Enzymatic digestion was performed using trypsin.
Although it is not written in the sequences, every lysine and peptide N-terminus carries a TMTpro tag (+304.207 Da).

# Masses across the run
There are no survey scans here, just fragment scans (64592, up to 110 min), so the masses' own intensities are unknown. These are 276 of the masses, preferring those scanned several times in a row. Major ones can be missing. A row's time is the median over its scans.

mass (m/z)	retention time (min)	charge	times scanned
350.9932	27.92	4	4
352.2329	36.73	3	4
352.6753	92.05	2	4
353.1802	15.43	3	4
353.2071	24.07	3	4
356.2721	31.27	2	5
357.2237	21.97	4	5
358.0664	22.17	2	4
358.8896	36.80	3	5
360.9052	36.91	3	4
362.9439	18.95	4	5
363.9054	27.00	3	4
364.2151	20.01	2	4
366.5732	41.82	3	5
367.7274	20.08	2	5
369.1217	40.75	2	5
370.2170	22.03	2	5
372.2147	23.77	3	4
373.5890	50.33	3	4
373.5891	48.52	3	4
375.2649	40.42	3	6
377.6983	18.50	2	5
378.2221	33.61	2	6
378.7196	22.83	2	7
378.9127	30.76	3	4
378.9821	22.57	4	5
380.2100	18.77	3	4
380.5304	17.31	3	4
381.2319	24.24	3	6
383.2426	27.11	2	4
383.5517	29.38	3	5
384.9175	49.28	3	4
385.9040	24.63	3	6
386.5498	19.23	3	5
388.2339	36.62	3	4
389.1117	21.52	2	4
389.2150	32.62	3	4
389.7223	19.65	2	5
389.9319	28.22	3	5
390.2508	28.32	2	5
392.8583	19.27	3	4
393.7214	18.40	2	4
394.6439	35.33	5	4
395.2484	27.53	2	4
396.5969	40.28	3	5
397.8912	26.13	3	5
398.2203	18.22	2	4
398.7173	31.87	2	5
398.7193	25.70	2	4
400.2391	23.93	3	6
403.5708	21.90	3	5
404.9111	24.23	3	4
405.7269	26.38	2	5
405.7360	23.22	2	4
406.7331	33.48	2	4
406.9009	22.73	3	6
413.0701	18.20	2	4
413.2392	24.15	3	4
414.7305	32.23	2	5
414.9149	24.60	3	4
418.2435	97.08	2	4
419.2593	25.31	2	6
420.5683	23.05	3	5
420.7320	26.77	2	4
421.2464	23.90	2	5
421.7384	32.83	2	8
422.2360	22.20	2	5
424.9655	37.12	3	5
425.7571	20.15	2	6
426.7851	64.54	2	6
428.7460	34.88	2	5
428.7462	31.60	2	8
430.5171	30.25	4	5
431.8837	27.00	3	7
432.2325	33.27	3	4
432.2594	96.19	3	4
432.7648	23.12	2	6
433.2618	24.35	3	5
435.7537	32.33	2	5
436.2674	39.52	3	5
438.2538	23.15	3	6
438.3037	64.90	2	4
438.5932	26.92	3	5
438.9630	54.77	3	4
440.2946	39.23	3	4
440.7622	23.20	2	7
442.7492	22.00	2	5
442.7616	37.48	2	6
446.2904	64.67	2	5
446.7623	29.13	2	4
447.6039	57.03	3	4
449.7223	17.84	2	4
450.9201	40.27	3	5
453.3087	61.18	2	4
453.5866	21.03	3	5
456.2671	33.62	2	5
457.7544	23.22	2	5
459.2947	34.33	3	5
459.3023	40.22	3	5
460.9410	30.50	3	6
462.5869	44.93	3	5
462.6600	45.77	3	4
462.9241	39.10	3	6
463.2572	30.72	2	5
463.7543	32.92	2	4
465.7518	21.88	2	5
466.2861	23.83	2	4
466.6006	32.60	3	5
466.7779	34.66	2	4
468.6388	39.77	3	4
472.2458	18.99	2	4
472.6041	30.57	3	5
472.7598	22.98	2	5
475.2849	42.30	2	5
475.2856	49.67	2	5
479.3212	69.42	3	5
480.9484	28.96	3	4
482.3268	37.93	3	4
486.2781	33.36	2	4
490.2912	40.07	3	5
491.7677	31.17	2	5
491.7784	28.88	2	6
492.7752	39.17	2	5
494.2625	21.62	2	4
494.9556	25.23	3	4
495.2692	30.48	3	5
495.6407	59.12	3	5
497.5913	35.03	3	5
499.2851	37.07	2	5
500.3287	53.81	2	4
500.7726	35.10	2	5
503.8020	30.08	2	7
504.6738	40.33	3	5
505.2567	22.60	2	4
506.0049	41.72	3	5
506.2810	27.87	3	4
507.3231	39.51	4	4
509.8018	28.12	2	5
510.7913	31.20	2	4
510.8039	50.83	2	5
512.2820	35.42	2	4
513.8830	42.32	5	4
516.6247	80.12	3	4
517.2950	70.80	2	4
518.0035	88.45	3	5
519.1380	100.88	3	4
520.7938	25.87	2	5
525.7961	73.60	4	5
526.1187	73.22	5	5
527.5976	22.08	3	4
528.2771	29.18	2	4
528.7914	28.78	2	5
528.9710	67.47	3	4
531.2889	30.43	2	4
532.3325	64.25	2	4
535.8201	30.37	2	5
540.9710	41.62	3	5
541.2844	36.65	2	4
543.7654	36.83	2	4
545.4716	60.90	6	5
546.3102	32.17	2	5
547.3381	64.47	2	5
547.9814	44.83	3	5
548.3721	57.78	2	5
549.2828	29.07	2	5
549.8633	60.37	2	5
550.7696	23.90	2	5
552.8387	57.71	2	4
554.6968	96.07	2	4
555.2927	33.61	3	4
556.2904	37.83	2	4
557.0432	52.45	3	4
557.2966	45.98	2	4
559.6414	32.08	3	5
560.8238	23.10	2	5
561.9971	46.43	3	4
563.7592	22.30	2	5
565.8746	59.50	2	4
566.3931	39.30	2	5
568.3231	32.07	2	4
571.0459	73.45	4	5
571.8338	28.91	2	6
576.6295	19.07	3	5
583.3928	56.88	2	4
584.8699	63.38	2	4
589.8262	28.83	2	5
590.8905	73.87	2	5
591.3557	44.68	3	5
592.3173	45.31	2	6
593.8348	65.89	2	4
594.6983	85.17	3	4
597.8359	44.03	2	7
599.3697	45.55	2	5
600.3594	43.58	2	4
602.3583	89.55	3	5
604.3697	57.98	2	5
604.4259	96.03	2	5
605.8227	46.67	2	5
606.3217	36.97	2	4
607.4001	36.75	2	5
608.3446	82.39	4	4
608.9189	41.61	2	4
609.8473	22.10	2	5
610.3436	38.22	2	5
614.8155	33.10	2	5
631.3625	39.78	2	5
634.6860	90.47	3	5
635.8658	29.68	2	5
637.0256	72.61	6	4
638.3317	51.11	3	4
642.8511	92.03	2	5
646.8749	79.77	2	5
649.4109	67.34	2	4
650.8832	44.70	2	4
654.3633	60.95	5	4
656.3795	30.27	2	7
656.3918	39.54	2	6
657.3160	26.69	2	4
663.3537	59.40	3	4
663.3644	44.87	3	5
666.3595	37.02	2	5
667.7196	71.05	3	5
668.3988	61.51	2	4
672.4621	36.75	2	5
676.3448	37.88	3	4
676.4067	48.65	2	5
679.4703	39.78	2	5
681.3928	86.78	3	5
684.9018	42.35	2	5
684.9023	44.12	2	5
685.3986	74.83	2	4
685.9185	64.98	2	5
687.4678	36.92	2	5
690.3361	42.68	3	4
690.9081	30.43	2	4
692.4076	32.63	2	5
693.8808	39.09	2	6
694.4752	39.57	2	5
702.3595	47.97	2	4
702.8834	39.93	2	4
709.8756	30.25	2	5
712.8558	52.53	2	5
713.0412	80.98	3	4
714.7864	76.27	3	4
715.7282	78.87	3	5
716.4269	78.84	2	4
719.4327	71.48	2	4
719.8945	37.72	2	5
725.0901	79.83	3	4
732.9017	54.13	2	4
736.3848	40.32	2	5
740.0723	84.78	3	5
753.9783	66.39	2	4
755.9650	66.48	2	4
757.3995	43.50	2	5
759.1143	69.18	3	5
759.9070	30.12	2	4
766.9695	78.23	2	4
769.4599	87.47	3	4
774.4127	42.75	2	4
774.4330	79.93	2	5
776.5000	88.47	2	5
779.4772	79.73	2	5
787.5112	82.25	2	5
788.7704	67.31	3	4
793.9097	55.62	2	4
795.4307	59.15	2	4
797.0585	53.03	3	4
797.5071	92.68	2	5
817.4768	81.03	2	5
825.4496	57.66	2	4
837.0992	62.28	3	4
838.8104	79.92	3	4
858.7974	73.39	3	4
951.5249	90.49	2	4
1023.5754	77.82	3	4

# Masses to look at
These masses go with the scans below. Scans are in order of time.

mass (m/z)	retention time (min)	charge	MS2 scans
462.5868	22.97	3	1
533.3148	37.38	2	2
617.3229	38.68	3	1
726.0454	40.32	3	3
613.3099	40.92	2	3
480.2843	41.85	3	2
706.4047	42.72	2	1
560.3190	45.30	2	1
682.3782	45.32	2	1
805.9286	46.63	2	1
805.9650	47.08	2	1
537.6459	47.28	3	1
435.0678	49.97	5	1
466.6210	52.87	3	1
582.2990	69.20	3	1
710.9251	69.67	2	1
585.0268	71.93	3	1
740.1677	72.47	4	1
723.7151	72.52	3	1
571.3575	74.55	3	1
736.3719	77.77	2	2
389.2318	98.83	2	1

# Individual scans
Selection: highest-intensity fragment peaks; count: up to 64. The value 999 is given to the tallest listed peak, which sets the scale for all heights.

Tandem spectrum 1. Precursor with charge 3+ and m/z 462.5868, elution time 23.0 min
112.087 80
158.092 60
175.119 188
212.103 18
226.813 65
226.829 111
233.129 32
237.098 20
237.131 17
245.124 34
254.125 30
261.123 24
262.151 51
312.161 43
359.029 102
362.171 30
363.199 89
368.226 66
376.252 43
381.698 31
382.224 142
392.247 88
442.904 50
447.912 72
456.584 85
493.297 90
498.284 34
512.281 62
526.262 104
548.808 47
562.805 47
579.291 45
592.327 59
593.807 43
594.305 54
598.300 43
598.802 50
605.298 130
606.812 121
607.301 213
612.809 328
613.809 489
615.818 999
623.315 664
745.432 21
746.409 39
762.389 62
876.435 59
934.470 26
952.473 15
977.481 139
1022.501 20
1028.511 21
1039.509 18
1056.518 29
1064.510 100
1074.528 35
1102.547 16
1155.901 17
Matched peaks: y1+ +R = 175.119; y2+ +S = 262.151; y3+ +T = 363.199; y4+ +Y = 526.262; y5+ +P = 623.315; y5++ = 312.161; b1+ +S = 392.247; b2+ +T = 493.297; b4++ +NR = 382.224; b6++ +PY = 512.281; b7++ +T = 562.805; y1-NH3+ = 158.092; y2-NH3+ = 245.124; y6-NH3+ = 762.389; y6-NH3++ = 381.698; y7-NH3+ = 876.435; y8-NH3+ = 977.481; b4-H2O+ = 745.432; b4-NH3+ = 746.409; parent-H2O+++ = 456.584; int. PYT = 362.171; imm R-NH3 = 112.087
Leading candidate: STNRPYTSR
Certainty: 99%

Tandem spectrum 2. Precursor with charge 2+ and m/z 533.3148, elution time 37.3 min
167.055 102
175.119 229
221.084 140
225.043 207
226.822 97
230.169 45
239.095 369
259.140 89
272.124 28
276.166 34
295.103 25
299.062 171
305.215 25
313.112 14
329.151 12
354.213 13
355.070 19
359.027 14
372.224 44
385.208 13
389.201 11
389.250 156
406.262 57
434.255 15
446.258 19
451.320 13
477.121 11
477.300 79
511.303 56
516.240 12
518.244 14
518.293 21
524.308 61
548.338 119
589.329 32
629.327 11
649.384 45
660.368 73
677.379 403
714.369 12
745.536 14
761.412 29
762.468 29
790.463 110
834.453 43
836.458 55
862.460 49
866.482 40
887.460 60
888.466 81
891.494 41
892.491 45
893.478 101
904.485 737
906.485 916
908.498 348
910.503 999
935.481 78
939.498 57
Matched peaks: y1+ +R = 175.119; y2+ +T = 276.166; y3+ +L = 389.250; y4+ +E = 518.293; y5+ +A = 589.329; y6+ +A = 660.368; b1+ +T = 406.262; b2+ +A = 477.300; b3+ +A = 548.338; b4+ +E = 677.379; b5+ +L = 790.463; y2-NH3+ = 259.140; y3-NH3+ = 372.224; a4+ = 649.384; a5+ = 762.468; parent-H2O++ = 524.308; int. AAE = 272.124; int. AAEL = 385.208; whole tag = 305.215
Leading candidate: TAAELTR
Certainty: 99%

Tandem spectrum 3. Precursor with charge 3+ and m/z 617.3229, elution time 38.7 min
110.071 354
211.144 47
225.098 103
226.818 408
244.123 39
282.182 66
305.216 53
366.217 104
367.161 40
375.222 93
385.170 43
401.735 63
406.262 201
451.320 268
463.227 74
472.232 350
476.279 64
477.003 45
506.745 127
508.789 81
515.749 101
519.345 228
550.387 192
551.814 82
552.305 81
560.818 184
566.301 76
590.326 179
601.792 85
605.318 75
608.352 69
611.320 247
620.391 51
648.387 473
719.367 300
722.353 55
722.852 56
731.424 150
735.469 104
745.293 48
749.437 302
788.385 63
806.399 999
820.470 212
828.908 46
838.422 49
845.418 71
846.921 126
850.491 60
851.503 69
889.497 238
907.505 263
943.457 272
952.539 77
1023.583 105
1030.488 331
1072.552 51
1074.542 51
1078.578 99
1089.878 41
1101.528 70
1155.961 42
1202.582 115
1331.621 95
Matched peaks: y4+ = 476.279; y5+ +N = 590.326; y6+ +E = 719.367; y7+ +S = 806.399; y8+ +H = 943.457; y8++ = 472.232; y9+ +S = 1030.488; y9++ = 515.749; y10+ +A = 1101.528; y11+ +T = 1202.582; y11++ = 601.792; y12+ +E = 1331.621; y13++ +L = 722.852; b1+ +T = 406.262; b2+ +L = 519.345; b3+ +E = 648.387; b4+ +T = 749.437; b5+ +A = 820.470; b6+ +S = 907.505; b8++ +HS = 566.301; b13++ = 838.422; y7-H2O+ = 788.385; y8-H2O++ = 463.227; y9-H2O++ = 506.745; b4-H2O+ = 731.424; b6-H2O+ = 889.497; b11-H2O++ = 722.353; a3+ = 620.391; parent-H2O+++ = 611.320; int. SH = 225.098; imm H = 110.071; whole tag = 305.216
Leading candidate: TLETASHSENSTLR
Certainty: 99%

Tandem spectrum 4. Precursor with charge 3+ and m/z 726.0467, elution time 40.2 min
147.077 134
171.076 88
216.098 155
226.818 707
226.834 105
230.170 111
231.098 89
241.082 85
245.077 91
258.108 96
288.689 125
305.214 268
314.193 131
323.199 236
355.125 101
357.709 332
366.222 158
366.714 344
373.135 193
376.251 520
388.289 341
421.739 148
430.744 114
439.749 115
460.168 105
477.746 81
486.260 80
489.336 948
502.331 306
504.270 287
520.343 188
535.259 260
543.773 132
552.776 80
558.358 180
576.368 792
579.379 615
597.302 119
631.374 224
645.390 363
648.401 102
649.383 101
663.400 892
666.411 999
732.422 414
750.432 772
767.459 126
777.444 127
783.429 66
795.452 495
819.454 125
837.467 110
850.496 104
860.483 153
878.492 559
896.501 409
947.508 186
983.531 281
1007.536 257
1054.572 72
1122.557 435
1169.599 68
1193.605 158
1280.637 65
Matched peaks: y1+ +Q = 147.077; y2+ +K = 579.379; y3+ +S = 666.411; y4+ +E = 795.452; y5+ +T = 896.501; y6+ +S = 983.531; y7+ +A = 1054.572; y8+ +N[+0.9840] = 1169.599; b1+ +A = 376.251; b2+ +I = 489.336; b3+ +S = 576.368; b4+ +S = 663.400; b5+ +S = 750.432; b6+ +Q = 878.492; b7+ +E = 1007.536; b8+ +N[+0.9840] = 1122.557; b9+ +A = 1193.605; b10+ +S = 1280.637; y3-H2O+ = 648.401; y3-NH3+ = 649.383; y4-H2O+ = 777.444; y5-H2O++ = 439.749; b3-H2O+ = 558.358; b4-H2O+ = 645.390; b5-H2O+ = 732.422; b6-H2O+ = 860.483; a6+ = 850.496; int. SQ = 216.098; int. TE = 231.098; int. EN[+0.9840] = 245.077; int. QE = 258.108; int. QEN[+0.9840]-H2O = 355.125; int. QEN[+0.9840] = 373.135; int. SQEN[+0.9840] = 460.168; int. SK-H2O = 502.331; int. SK = 520.343; whole tag = 305.214
Leading candidate: AISSSQEN[+0.9840]ASTESKQ
Certainty: 99%

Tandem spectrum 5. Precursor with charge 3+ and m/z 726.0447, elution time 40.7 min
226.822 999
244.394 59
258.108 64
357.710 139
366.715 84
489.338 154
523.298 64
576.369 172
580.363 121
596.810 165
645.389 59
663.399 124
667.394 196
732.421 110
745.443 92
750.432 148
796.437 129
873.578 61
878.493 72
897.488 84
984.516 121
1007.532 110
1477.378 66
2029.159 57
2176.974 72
Same precursor as scan 4. A modification may sit on another residue here, which would move the fragments between the two sites. Shared peaks include that scan's b2+, b3+, b4+, b5+, b6+ and b7+.
Matched peaks: y2+ +KQ[+0.9840] = 580.363; y3+ +S = 667.394; y4+ +E = 796.437; y5+ +T = 897.488; y6+ +S = 984.516; b2+ +AI = 489.338; b3+ +S = 576.369; b4+ +S = 663.399; b5+ +S = 750.432; b6+ +Q = 878.493; b7+ +E = 1007.532; b4-H2O+ = 645.389; b5-H2O+ = 732.421; int. QE = 258.108
Leading candidate: AISSSQENASTESKQ[+0.9840]
Certainty: 99%

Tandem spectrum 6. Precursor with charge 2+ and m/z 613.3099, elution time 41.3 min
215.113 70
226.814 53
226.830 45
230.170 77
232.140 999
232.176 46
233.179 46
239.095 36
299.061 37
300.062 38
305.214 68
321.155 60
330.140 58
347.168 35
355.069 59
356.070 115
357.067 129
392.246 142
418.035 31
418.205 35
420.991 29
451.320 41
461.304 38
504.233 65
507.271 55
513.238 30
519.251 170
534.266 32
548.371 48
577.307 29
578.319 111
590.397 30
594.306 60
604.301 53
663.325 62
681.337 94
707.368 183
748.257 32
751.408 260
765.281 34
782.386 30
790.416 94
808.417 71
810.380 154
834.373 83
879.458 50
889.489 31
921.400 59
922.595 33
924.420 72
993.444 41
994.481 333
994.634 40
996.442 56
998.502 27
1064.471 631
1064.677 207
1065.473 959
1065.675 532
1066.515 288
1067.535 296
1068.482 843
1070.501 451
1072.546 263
Matched peaks: y2+ +GR = 232.140; y3+ +D = 347.168; y4+ +A = 418.205; y5+ +T = 519.251; y7+ +WE = 834.373; b1+ +S = 392.246; b2+ +W = 578.319; b3+ +E = 707.368; b4+ +T = 808.417; b5+ +A = 879.458; b6+ +D = 994.481; y2-NH3+ = 215.113; y3-NH3+ = 330.140; parent-H2O++ = 604.301; whole tag = 305.214
Leading candidate: SWETADGR
Certainty: 99%

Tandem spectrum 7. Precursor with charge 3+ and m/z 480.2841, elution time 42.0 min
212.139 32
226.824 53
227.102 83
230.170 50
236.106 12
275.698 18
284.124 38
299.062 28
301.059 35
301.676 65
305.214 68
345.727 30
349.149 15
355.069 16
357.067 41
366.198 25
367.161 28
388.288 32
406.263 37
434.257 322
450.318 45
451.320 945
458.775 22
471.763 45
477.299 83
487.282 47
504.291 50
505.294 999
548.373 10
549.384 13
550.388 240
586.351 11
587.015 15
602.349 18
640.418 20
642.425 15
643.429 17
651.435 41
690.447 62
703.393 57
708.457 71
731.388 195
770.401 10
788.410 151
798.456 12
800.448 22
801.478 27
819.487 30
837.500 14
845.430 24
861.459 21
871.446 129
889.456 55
Matched peaks: y1+ +K = 451.320; y2+ +V = 550.388; y2++ = 275.698; y3+ +T = 651.435; y4+ +G = 708.457; y5+ +E = 837.500; b1+ +E = 434.257; b2+ +A = 505.294; b3+ +P = 602.349; b4+ +E = 731.388; b5+ +G = 788.410; b6+ +T = 889.456; y4-H2O+ = 690.447; y4-H2O++ = 345.727; y5-H2O+ = 819.487; y6-H2O++ = 458.775; b2-H2O+ = 487.282; b5-H2O+ = 770.401; b6-H2O+ = 871.446; a1+ = 406.263; a2+ = 477.299; a4+ = 703.393; a6+ = 861.459; int. PE = 227.102; int. PEG = 284.124; whole tag = 305.214
Leading candidate: EAPEGTVK
Certainty: 99%

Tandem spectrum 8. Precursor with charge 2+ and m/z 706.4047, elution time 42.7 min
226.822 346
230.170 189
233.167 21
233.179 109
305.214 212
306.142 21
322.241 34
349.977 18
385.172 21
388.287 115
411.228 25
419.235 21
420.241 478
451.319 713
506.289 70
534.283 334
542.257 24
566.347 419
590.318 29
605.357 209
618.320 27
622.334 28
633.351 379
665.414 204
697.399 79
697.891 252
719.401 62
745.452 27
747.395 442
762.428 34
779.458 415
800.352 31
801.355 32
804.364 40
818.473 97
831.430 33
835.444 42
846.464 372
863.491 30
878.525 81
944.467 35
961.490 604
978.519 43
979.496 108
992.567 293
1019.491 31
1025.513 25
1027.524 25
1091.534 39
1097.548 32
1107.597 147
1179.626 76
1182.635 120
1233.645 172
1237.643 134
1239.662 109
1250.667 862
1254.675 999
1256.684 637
Matched peaks: y1+ +K = 451.319; y2+ +D = 566.347; y3+ +V = 665.414; y4+ +N = 779.458; y5+ +V = 878.525; y6+ +N = 992.567; b1+ +D = 420.241; b2+ +N = 534.283; b3+ +V = 633.351; b4+ +N = 747.395; b5+ +V = 846.464; b6+ +D = 961.490; y4-NH3+ = 762.428; b6-NH3+ = 944.467; a2+ = 506.289; a3+ = 605.357; a4+ = 719.401; a5+ = 818.473; parent-H2O++ = 697.399; parent-NH3++ = 697.891; whole tag = 305.214
Leading candidate: DNVNVDK
Certainty: 99%

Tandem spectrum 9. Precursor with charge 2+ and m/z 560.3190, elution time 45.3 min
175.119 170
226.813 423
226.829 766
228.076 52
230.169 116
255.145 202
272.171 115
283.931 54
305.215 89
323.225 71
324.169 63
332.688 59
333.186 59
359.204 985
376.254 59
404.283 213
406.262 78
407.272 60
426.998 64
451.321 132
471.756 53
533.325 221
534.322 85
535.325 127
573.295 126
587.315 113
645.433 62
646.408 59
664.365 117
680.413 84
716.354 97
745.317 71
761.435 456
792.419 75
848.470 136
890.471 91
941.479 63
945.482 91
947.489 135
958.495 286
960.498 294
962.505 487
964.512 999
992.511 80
Matched peaks: y1+ +R = 175.119; y2+ +P = 272.171; y3+ +S = 359.204; y5+ +ID = 587.315; y6+ +E = 716.354; b1+ +V = 404.283; b2+ +E = 533.325; b3+ +I = 646.408; b4+ +D = 761.435; b5+ +S = 848.470; y2-NH3+ = 255.145; whole tag = 305.215
Leading candidate: VEIDSPR
Certainty: 99%

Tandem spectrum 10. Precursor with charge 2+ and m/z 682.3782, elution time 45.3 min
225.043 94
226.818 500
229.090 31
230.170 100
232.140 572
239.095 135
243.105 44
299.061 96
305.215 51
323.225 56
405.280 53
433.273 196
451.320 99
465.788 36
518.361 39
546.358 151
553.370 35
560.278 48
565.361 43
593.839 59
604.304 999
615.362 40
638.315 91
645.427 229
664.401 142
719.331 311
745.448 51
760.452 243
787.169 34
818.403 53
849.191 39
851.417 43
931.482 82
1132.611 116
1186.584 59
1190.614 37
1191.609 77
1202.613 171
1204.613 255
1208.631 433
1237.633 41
Matched peaks: y2+ +GR = 232.140; y6+ = 604.304; y7+ +N[+0.9840] = 719.331; y8+ +V = 818.403; y9+ +L = 931.482; b1+ +Q = 433.273; b2+ +L = 546.358; b3+ +V = 645.427; b4+ +N[+0.9840] = 760.452; b8+ = 1132.611; a1+ = 405.280; a2+ = 518.361; whole tag = 305.215
Leading candidate: QLVN[+0.9840]GTVDGR
Certainty: 99%

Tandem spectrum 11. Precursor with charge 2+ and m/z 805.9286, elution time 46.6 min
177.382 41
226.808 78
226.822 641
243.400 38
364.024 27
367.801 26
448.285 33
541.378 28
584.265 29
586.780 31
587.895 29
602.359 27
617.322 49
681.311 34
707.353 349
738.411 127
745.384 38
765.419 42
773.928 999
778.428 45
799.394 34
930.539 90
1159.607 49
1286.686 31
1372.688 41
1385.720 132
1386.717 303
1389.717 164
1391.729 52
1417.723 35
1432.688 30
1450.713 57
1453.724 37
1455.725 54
Matched peaks: y5+ = 602.359; y8+ +IQS = 930.539; y10+ +ND = 1159.607; b3+ +M[+15.9949]ND = 681.311; b3-CH4SO+ = 617.322; parent-CH4SO++ = 773.928
Leading candidate: M[+15.9949]NDIQSQIVSR
Certainty: 90%

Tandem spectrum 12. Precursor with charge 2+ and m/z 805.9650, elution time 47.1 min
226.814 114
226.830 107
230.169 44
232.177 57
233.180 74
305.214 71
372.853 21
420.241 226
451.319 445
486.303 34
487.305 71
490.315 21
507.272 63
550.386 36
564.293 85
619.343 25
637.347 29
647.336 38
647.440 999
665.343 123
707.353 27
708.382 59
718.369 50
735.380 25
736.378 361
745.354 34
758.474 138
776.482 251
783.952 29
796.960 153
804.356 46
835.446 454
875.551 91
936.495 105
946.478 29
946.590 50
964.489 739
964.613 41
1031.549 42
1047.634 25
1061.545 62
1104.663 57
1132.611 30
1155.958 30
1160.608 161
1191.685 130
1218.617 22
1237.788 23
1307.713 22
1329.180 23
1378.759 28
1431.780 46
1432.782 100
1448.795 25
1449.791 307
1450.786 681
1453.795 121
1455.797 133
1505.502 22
Matched peaks: y1+ +K = 451.319; y2+ +V = 550.386; y3+ +P = 647.440; y4+ +E = 776.482; y5+ +V = 875.551; y6+ +A = 946.590; y7+ +T = 1047.634; y8+ +G = 1104.663; y9+ +S = 1191.685; b1+ +D = 420.241; b2+ +S = 507.272; b3+ +G = 564.293; b4+ +T = 665.343; b5+ +A = 736.378; b6+ +V = 835.446; b7+ +E = 964.489; b8+ +P = 1061.545; b9+ +V = 1160.608; y4-H2O+ = 758.474; b4-H2O+ = 647.336; b5-H2O+ = 718.369; b7-H2O+ = 946.478; a4+ = 637.347; a5+ = 708.382; a7+ = 936.495; a9+ = 1132.611; parent-H2O++ = 796.960; whole tag = 305.214
Leading candidate: DSGTAVEPVK
Certainty: 99%

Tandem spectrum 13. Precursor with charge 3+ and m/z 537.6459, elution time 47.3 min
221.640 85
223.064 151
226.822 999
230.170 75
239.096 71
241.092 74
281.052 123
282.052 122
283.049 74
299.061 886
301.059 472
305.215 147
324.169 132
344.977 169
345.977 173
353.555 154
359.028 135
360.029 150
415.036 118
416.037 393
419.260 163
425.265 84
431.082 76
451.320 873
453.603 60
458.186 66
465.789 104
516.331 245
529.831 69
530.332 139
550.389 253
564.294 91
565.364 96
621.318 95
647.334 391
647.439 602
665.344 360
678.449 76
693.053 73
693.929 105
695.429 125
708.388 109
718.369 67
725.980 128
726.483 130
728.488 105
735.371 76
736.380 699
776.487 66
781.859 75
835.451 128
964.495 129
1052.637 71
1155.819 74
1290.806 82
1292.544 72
Same neutral mass as scan 12, in a different charge state and at about the same time. Shared peaks include that scan's b4+, b5+, b6+, b7+, y1+, y2+, y3+ and y4+.
Matched peaks: y1+ +K = 451.320; y2+ +V = 550.389; y3+ +P = 647.439; y4+ +E = 776.487; b3+ +DSG = 564.294; b4+ +T = 665.344; b5+ +A = 736.380; b6+ +V = 835.451; b7+ +E = 964.495; b4-H2O+ = 647.334; b5-H2O+ = 718.369; a5+ = 708.388; whole tag = 305.215
Leading candidate: DSGTAVEPVK
Certainty: 99%

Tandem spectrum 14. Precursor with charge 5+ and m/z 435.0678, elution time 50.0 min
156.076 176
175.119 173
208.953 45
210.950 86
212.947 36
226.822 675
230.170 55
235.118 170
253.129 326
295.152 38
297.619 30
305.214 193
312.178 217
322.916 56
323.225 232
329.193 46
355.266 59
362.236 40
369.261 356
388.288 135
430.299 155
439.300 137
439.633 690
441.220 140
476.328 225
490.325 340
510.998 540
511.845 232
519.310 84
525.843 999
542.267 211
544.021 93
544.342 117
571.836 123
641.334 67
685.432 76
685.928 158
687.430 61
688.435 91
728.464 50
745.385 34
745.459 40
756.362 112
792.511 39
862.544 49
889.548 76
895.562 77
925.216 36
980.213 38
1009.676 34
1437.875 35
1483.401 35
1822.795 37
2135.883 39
Matched peaks: y1+ +R = 175.119; y2+ +H = 312.178; y3+ +E = 441.220; y4+ +T = 542.267; y5+ +V = 641.334; y6+ +D = 756.362; b1++ +K = 369.261; b3+++ +FK = 439.633; b5+++ +VD = 510.998; b6+++ +V = 544.021; y2-NH3+ = 295.152; whole tag = 305.214
Leading candidate: KFKVDVTEHR
Certainty: 99%

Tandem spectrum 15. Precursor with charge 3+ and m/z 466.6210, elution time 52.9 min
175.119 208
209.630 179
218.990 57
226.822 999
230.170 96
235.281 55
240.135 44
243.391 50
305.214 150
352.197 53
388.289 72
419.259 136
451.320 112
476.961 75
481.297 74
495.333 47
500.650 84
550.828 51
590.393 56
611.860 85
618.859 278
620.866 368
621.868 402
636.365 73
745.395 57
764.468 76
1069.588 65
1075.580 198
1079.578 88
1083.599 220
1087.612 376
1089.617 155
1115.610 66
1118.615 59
Matched peaks: nothing assigned
Leading candidate: unidentified

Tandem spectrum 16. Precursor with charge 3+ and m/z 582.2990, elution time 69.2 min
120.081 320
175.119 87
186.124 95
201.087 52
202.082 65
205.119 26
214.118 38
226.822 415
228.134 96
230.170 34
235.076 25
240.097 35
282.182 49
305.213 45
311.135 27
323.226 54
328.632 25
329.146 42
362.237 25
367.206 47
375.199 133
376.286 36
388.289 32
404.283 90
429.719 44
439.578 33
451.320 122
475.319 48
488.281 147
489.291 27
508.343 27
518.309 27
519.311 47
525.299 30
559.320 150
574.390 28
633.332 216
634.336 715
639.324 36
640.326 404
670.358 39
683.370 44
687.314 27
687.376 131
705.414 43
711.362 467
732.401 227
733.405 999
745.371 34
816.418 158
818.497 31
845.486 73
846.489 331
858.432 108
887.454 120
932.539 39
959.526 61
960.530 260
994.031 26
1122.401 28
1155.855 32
Matched peaks: y1+ +R = 175.119; y3+ +AE = 375.199; y4+ +L = 488.281; y5+ +A = 559.320; y6+ +Q = 687.376; y7+ +E = 816.418; y8+ +A = 887.454; b1+ +G = 362.237; b2+ +Y = 525.299; b3+ +D = 640.326; b4+ +A = 711.362; b5+ +F = 858.432; y6-NH3+ = 670.358; a4+ = 683.370; int. AEQ-H2O = 311.135; int. AEQ = 329.146; imm F = 120.081; whole tag = 305.213
Leading candidate: GYDAFAEQALAER
Certainty: 99%

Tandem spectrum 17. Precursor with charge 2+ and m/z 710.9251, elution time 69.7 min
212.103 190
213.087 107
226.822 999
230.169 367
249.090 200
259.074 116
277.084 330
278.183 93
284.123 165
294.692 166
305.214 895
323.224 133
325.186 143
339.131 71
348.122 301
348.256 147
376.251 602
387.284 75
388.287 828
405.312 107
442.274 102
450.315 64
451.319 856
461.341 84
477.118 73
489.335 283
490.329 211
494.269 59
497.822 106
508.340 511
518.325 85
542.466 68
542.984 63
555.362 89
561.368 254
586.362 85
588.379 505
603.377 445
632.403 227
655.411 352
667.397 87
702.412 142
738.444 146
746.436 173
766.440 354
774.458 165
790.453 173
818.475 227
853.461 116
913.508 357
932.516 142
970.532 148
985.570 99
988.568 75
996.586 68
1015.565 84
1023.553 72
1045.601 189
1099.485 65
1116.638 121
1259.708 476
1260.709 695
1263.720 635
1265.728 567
Matched peaks: y1+ +K = 451.319; y2+ +G = 508.340; y3+ +F = 655.411; y4+ +Y = 818.475; y5+ +N = 932.516; y6+ +L = 1045.601; b1+ +A = 376.251; b2+ +L = 489.335; b3+ +N = 603.377; b4+ +Y = 766.440; b5+ +F = 913.508; b6+ +G = 970.532; y2-H2O+ = 490.329; a1+ = 348.256; a2+ = 461.341; a4+ = 738.444; parent-NH3++ = 702.412; whole tag = 305.214
Leading candidate: ALNYFGK
Certainty: 99%

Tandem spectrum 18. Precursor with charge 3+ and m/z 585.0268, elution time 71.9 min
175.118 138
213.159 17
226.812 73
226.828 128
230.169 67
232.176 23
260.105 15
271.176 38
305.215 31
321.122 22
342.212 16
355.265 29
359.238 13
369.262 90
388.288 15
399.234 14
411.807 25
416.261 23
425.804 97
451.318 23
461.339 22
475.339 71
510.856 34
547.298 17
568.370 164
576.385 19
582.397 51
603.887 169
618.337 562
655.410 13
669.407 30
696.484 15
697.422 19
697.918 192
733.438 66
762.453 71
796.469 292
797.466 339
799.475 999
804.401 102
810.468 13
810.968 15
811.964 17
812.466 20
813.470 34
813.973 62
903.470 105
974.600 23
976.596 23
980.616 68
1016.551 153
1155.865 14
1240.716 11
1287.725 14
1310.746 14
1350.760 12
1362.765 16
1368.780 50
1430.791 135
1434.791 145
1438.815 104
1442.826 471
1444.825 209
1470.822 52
Matched peaks: y1+ +R = 175.118; y3+ +AL = 359.238; y4+ +G = 416.261; y5+ +M = 547.298; y6+ +A = 618.337; y8+ +AD = 804.401; y9+ +V = 903.470; y10+ +I = 1016.551; b1++ +K = 369.262; b2++ +I = 425.804; b3++ +V = 475.339; b4++ +A = 510.856; b5++ +D = 568.370; b6++ +A = 603.887; b7++ +M = 669.407; b8++ +G = 697.918; b9++ +A = 733.438; y2-NH3+ = 271.176; y3-NH3+ = 342.212; y4-NH3+ = 399.234; int. AMG = 260.105; whole tag = 305.215
Leading candidate: KIVADAMGALR
Certainty: 99%

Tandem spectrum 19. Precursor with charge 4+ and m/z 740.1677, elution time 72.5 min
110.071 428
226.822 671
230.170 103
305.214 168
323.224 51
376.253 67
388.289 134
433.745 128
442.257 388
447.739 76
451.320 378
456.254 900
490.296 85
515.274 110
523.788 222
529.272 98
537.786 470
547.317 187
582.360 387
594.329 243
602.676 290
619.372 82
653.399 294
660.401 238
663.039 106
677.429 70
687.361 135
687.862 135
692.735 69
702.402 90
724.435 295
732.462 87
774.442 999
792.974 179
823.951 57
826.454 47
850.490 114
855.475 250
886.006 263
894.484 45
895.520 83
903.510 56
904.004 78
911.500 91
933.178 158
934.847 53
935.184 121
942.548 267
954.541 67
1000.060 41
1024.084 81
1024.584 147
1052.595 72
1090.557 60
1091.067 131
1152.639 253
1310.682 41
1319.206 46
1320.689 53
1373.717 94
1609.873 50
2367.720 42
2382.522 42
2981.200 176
Matched peaks: y1+ +K = 451.320; y2+ +M = 582.360; y3+ +A = 653.399; y4+ +A = 724.435; y5+ +M = 855.475; y6+ +V = 954.541; y8+ +PT = 1152.639; y9++ +K = 792.974; y10++ +D = 850.490; y11++ +A = 886.006; y12++ +L = 942.548; y13++ +Y = 1024.084; b1+ +A = 376.253; b2+ +N = 490.296; b3+ +G = 547.317; b4+ +L = 660.401; b5+ +N = 774.442; b6+ +H = 911.500; b6++ = 456.254; b7++ +Y = 537.786; b8++ +L = 594.329; b10+ +AD = 1373.717; b10++ = 687.361; b11++ +K = 903.510; b11+++ = 602.676; b6-NH3+ = 894.484; b6-NH3++ = 447.739; b7-NH3++ = 529.272; int. ADK = 619.372; int. LADK = 732.462; imm H = 110.071; whole tag = 305.214; b10++ M+1 = 687.862; b11++ M+1 = 904.004; y13++ M+1 = 1024.584
Leading candidate: ANGLNHYLADKPTVMAAMK
Certainty: 99%

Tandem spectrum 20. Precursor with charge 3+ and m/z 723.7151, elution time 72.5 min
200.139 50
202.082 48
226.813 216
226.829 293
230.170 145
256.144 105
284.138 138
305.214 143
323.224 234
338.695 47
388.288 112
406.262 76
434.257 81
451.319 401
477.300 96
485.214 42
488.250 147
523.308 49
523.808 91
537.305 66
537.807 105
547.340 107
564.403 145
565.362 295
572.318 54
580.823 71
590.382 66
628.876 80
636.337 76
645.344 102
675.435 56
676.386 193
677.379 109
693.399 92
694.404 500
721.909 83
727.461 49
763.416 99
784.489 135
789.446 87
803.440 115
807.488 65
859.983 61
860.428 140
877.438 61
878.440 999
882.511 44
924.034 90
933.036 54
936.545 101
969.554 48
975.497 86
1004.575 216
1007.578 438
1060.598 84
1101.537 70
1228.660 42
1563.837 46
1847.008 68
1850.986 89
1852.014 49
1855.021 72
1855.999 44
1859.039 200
Matched peaks: y1+ +K = 451.319; y2+ +N = 565.362; y3+ +E = 694.404; y4+ +I = 807.488; b1+ +Q[+0.9840] = 434.257; b2+ +L = 547.340; b3+ +E = 676.386; b4+ +S = 763.416; b5+ +D = 878.440; b6+ +P = 975.497; y3-NH3+ = 677.379; b5-H2O+ = 860.428; a1+ = 406.262; int. PWSN = 485.214; whole tag = 305.214
Leading candidate: Q[+0.9840]LESDPWSNIENK
Certainty: 99%

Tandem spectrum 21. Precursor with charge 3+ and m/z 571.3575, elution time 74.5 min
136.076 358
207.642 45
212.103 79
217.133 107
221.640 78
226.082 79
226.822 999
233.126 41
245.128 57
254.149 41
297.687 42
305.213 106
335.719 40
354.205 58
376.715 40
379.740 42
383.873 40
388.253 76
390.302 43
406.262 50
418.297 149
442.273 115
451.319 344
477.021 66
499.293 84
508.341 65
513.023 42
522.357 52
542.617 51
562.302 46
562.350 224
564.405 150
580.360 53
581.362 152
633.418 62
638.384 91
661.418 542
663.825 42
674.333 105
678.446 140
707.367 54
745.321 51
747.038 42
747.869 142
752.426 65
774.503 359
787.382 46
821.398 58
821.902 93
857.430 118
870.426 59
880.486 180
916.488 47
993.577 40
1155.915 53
Matched peaks: y1+ +K = 451.319; y2+ +L = 564.405; y3+ +N = 678.446; y4++ +P = 388.253; b1+ +T = 406.262; b3+ +VG = 562.350; b4+ +V = 661.418; b5+ +L = 774.503; y4-NH3++ = 379.740; imm Y = 136.076; whole tag = 305.213
Leading candidate: TVGVLYPNLK
Certainty: 99%

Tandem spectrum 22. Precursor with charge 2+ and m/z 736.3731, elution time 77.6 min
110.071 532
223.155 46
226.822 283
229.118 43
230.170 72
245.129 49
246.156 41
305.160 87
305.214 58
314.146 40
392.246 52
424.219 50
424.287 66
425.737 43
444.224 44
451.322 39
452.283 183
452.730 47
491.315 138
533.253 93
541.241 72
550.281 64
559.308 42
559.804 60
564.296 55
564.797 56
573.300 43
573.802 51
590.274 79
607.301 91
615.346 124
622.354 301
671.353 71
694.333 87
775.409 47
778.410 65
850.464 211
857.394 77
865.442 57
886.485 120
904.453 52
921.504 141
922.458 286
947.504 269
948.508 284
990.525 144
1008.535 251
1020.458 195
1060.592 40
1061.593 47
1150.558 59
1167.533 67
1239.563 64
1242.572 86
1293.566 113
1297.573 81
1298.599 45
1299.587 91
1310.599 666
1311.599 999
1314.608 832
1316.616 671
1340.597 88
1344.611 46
Matched peaks: y4+ = 550.281; y5+ +G = 607.301; y6+ +S = 694.333; y7+ +Y = 857.394; y8+ +Y = 1020.458; b1+ +F = 452.283; b2+ +Y = 615.346; b3+ +Y = 778.410; b4+ +S = 865.442; b5+ +G = 922.458; b7+ +PM = 1150.558; y2-NH3+ = 305.160; y4-NH3+ = 533.253; y5-NH3+ = 590.274; b5-H2O+ = 904.453; a1+ = 424.287; whole tag = 305.214
Leading candidate: FYYSGPMFR
Certainty: 99%

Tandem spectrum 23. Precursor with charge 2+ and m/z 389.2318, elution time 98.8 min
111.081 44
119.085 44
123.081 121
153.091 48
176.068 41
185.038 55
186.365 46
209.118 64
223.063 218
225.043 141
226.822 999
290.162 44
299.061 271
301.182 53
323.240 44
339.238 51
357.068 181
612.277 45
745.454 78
Matched peaks: nothing assigned
Leading candidate: unknown

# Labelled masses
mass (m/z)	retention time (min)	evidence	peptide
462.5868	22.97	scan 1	STNRPYTSR
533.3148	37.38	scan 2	TAAELTR
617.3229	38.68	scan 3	TLETASHSENSTLR
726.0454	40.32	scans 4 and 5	AISSSQEN[+0.9840]ASTESKQ
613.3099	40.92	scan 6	SWETADGR
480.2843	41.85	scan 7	EAPEGTVK
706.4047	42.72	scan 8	DNVNVDK
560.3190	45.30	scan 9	VEIDSPR
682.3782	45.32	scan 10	QLVN[+0.9840]GTVDGR
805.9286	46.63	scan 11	M[+15.9949]NDIQSQIVSR
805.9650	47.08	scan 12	DSGTAVEPVK
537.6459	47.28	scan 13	DSGTAVEPVK
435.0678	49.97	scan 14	KFKVDVTEHR
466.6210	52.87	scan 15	unlabelled
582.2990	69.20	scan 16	GYDAFAEQALAER
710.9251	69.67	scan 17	ALNYFGK
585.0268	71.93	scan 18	KIVADAMGALR
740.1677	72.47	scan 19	ANGLNHYLADKPTVMAAMK
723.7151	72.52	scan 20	Q[+0.9840]LESDPWSNIENK
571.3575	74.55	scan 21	TVGVLYPNLK
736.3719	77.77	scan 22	FYYSGPMFR
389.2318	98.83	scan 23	unlabelled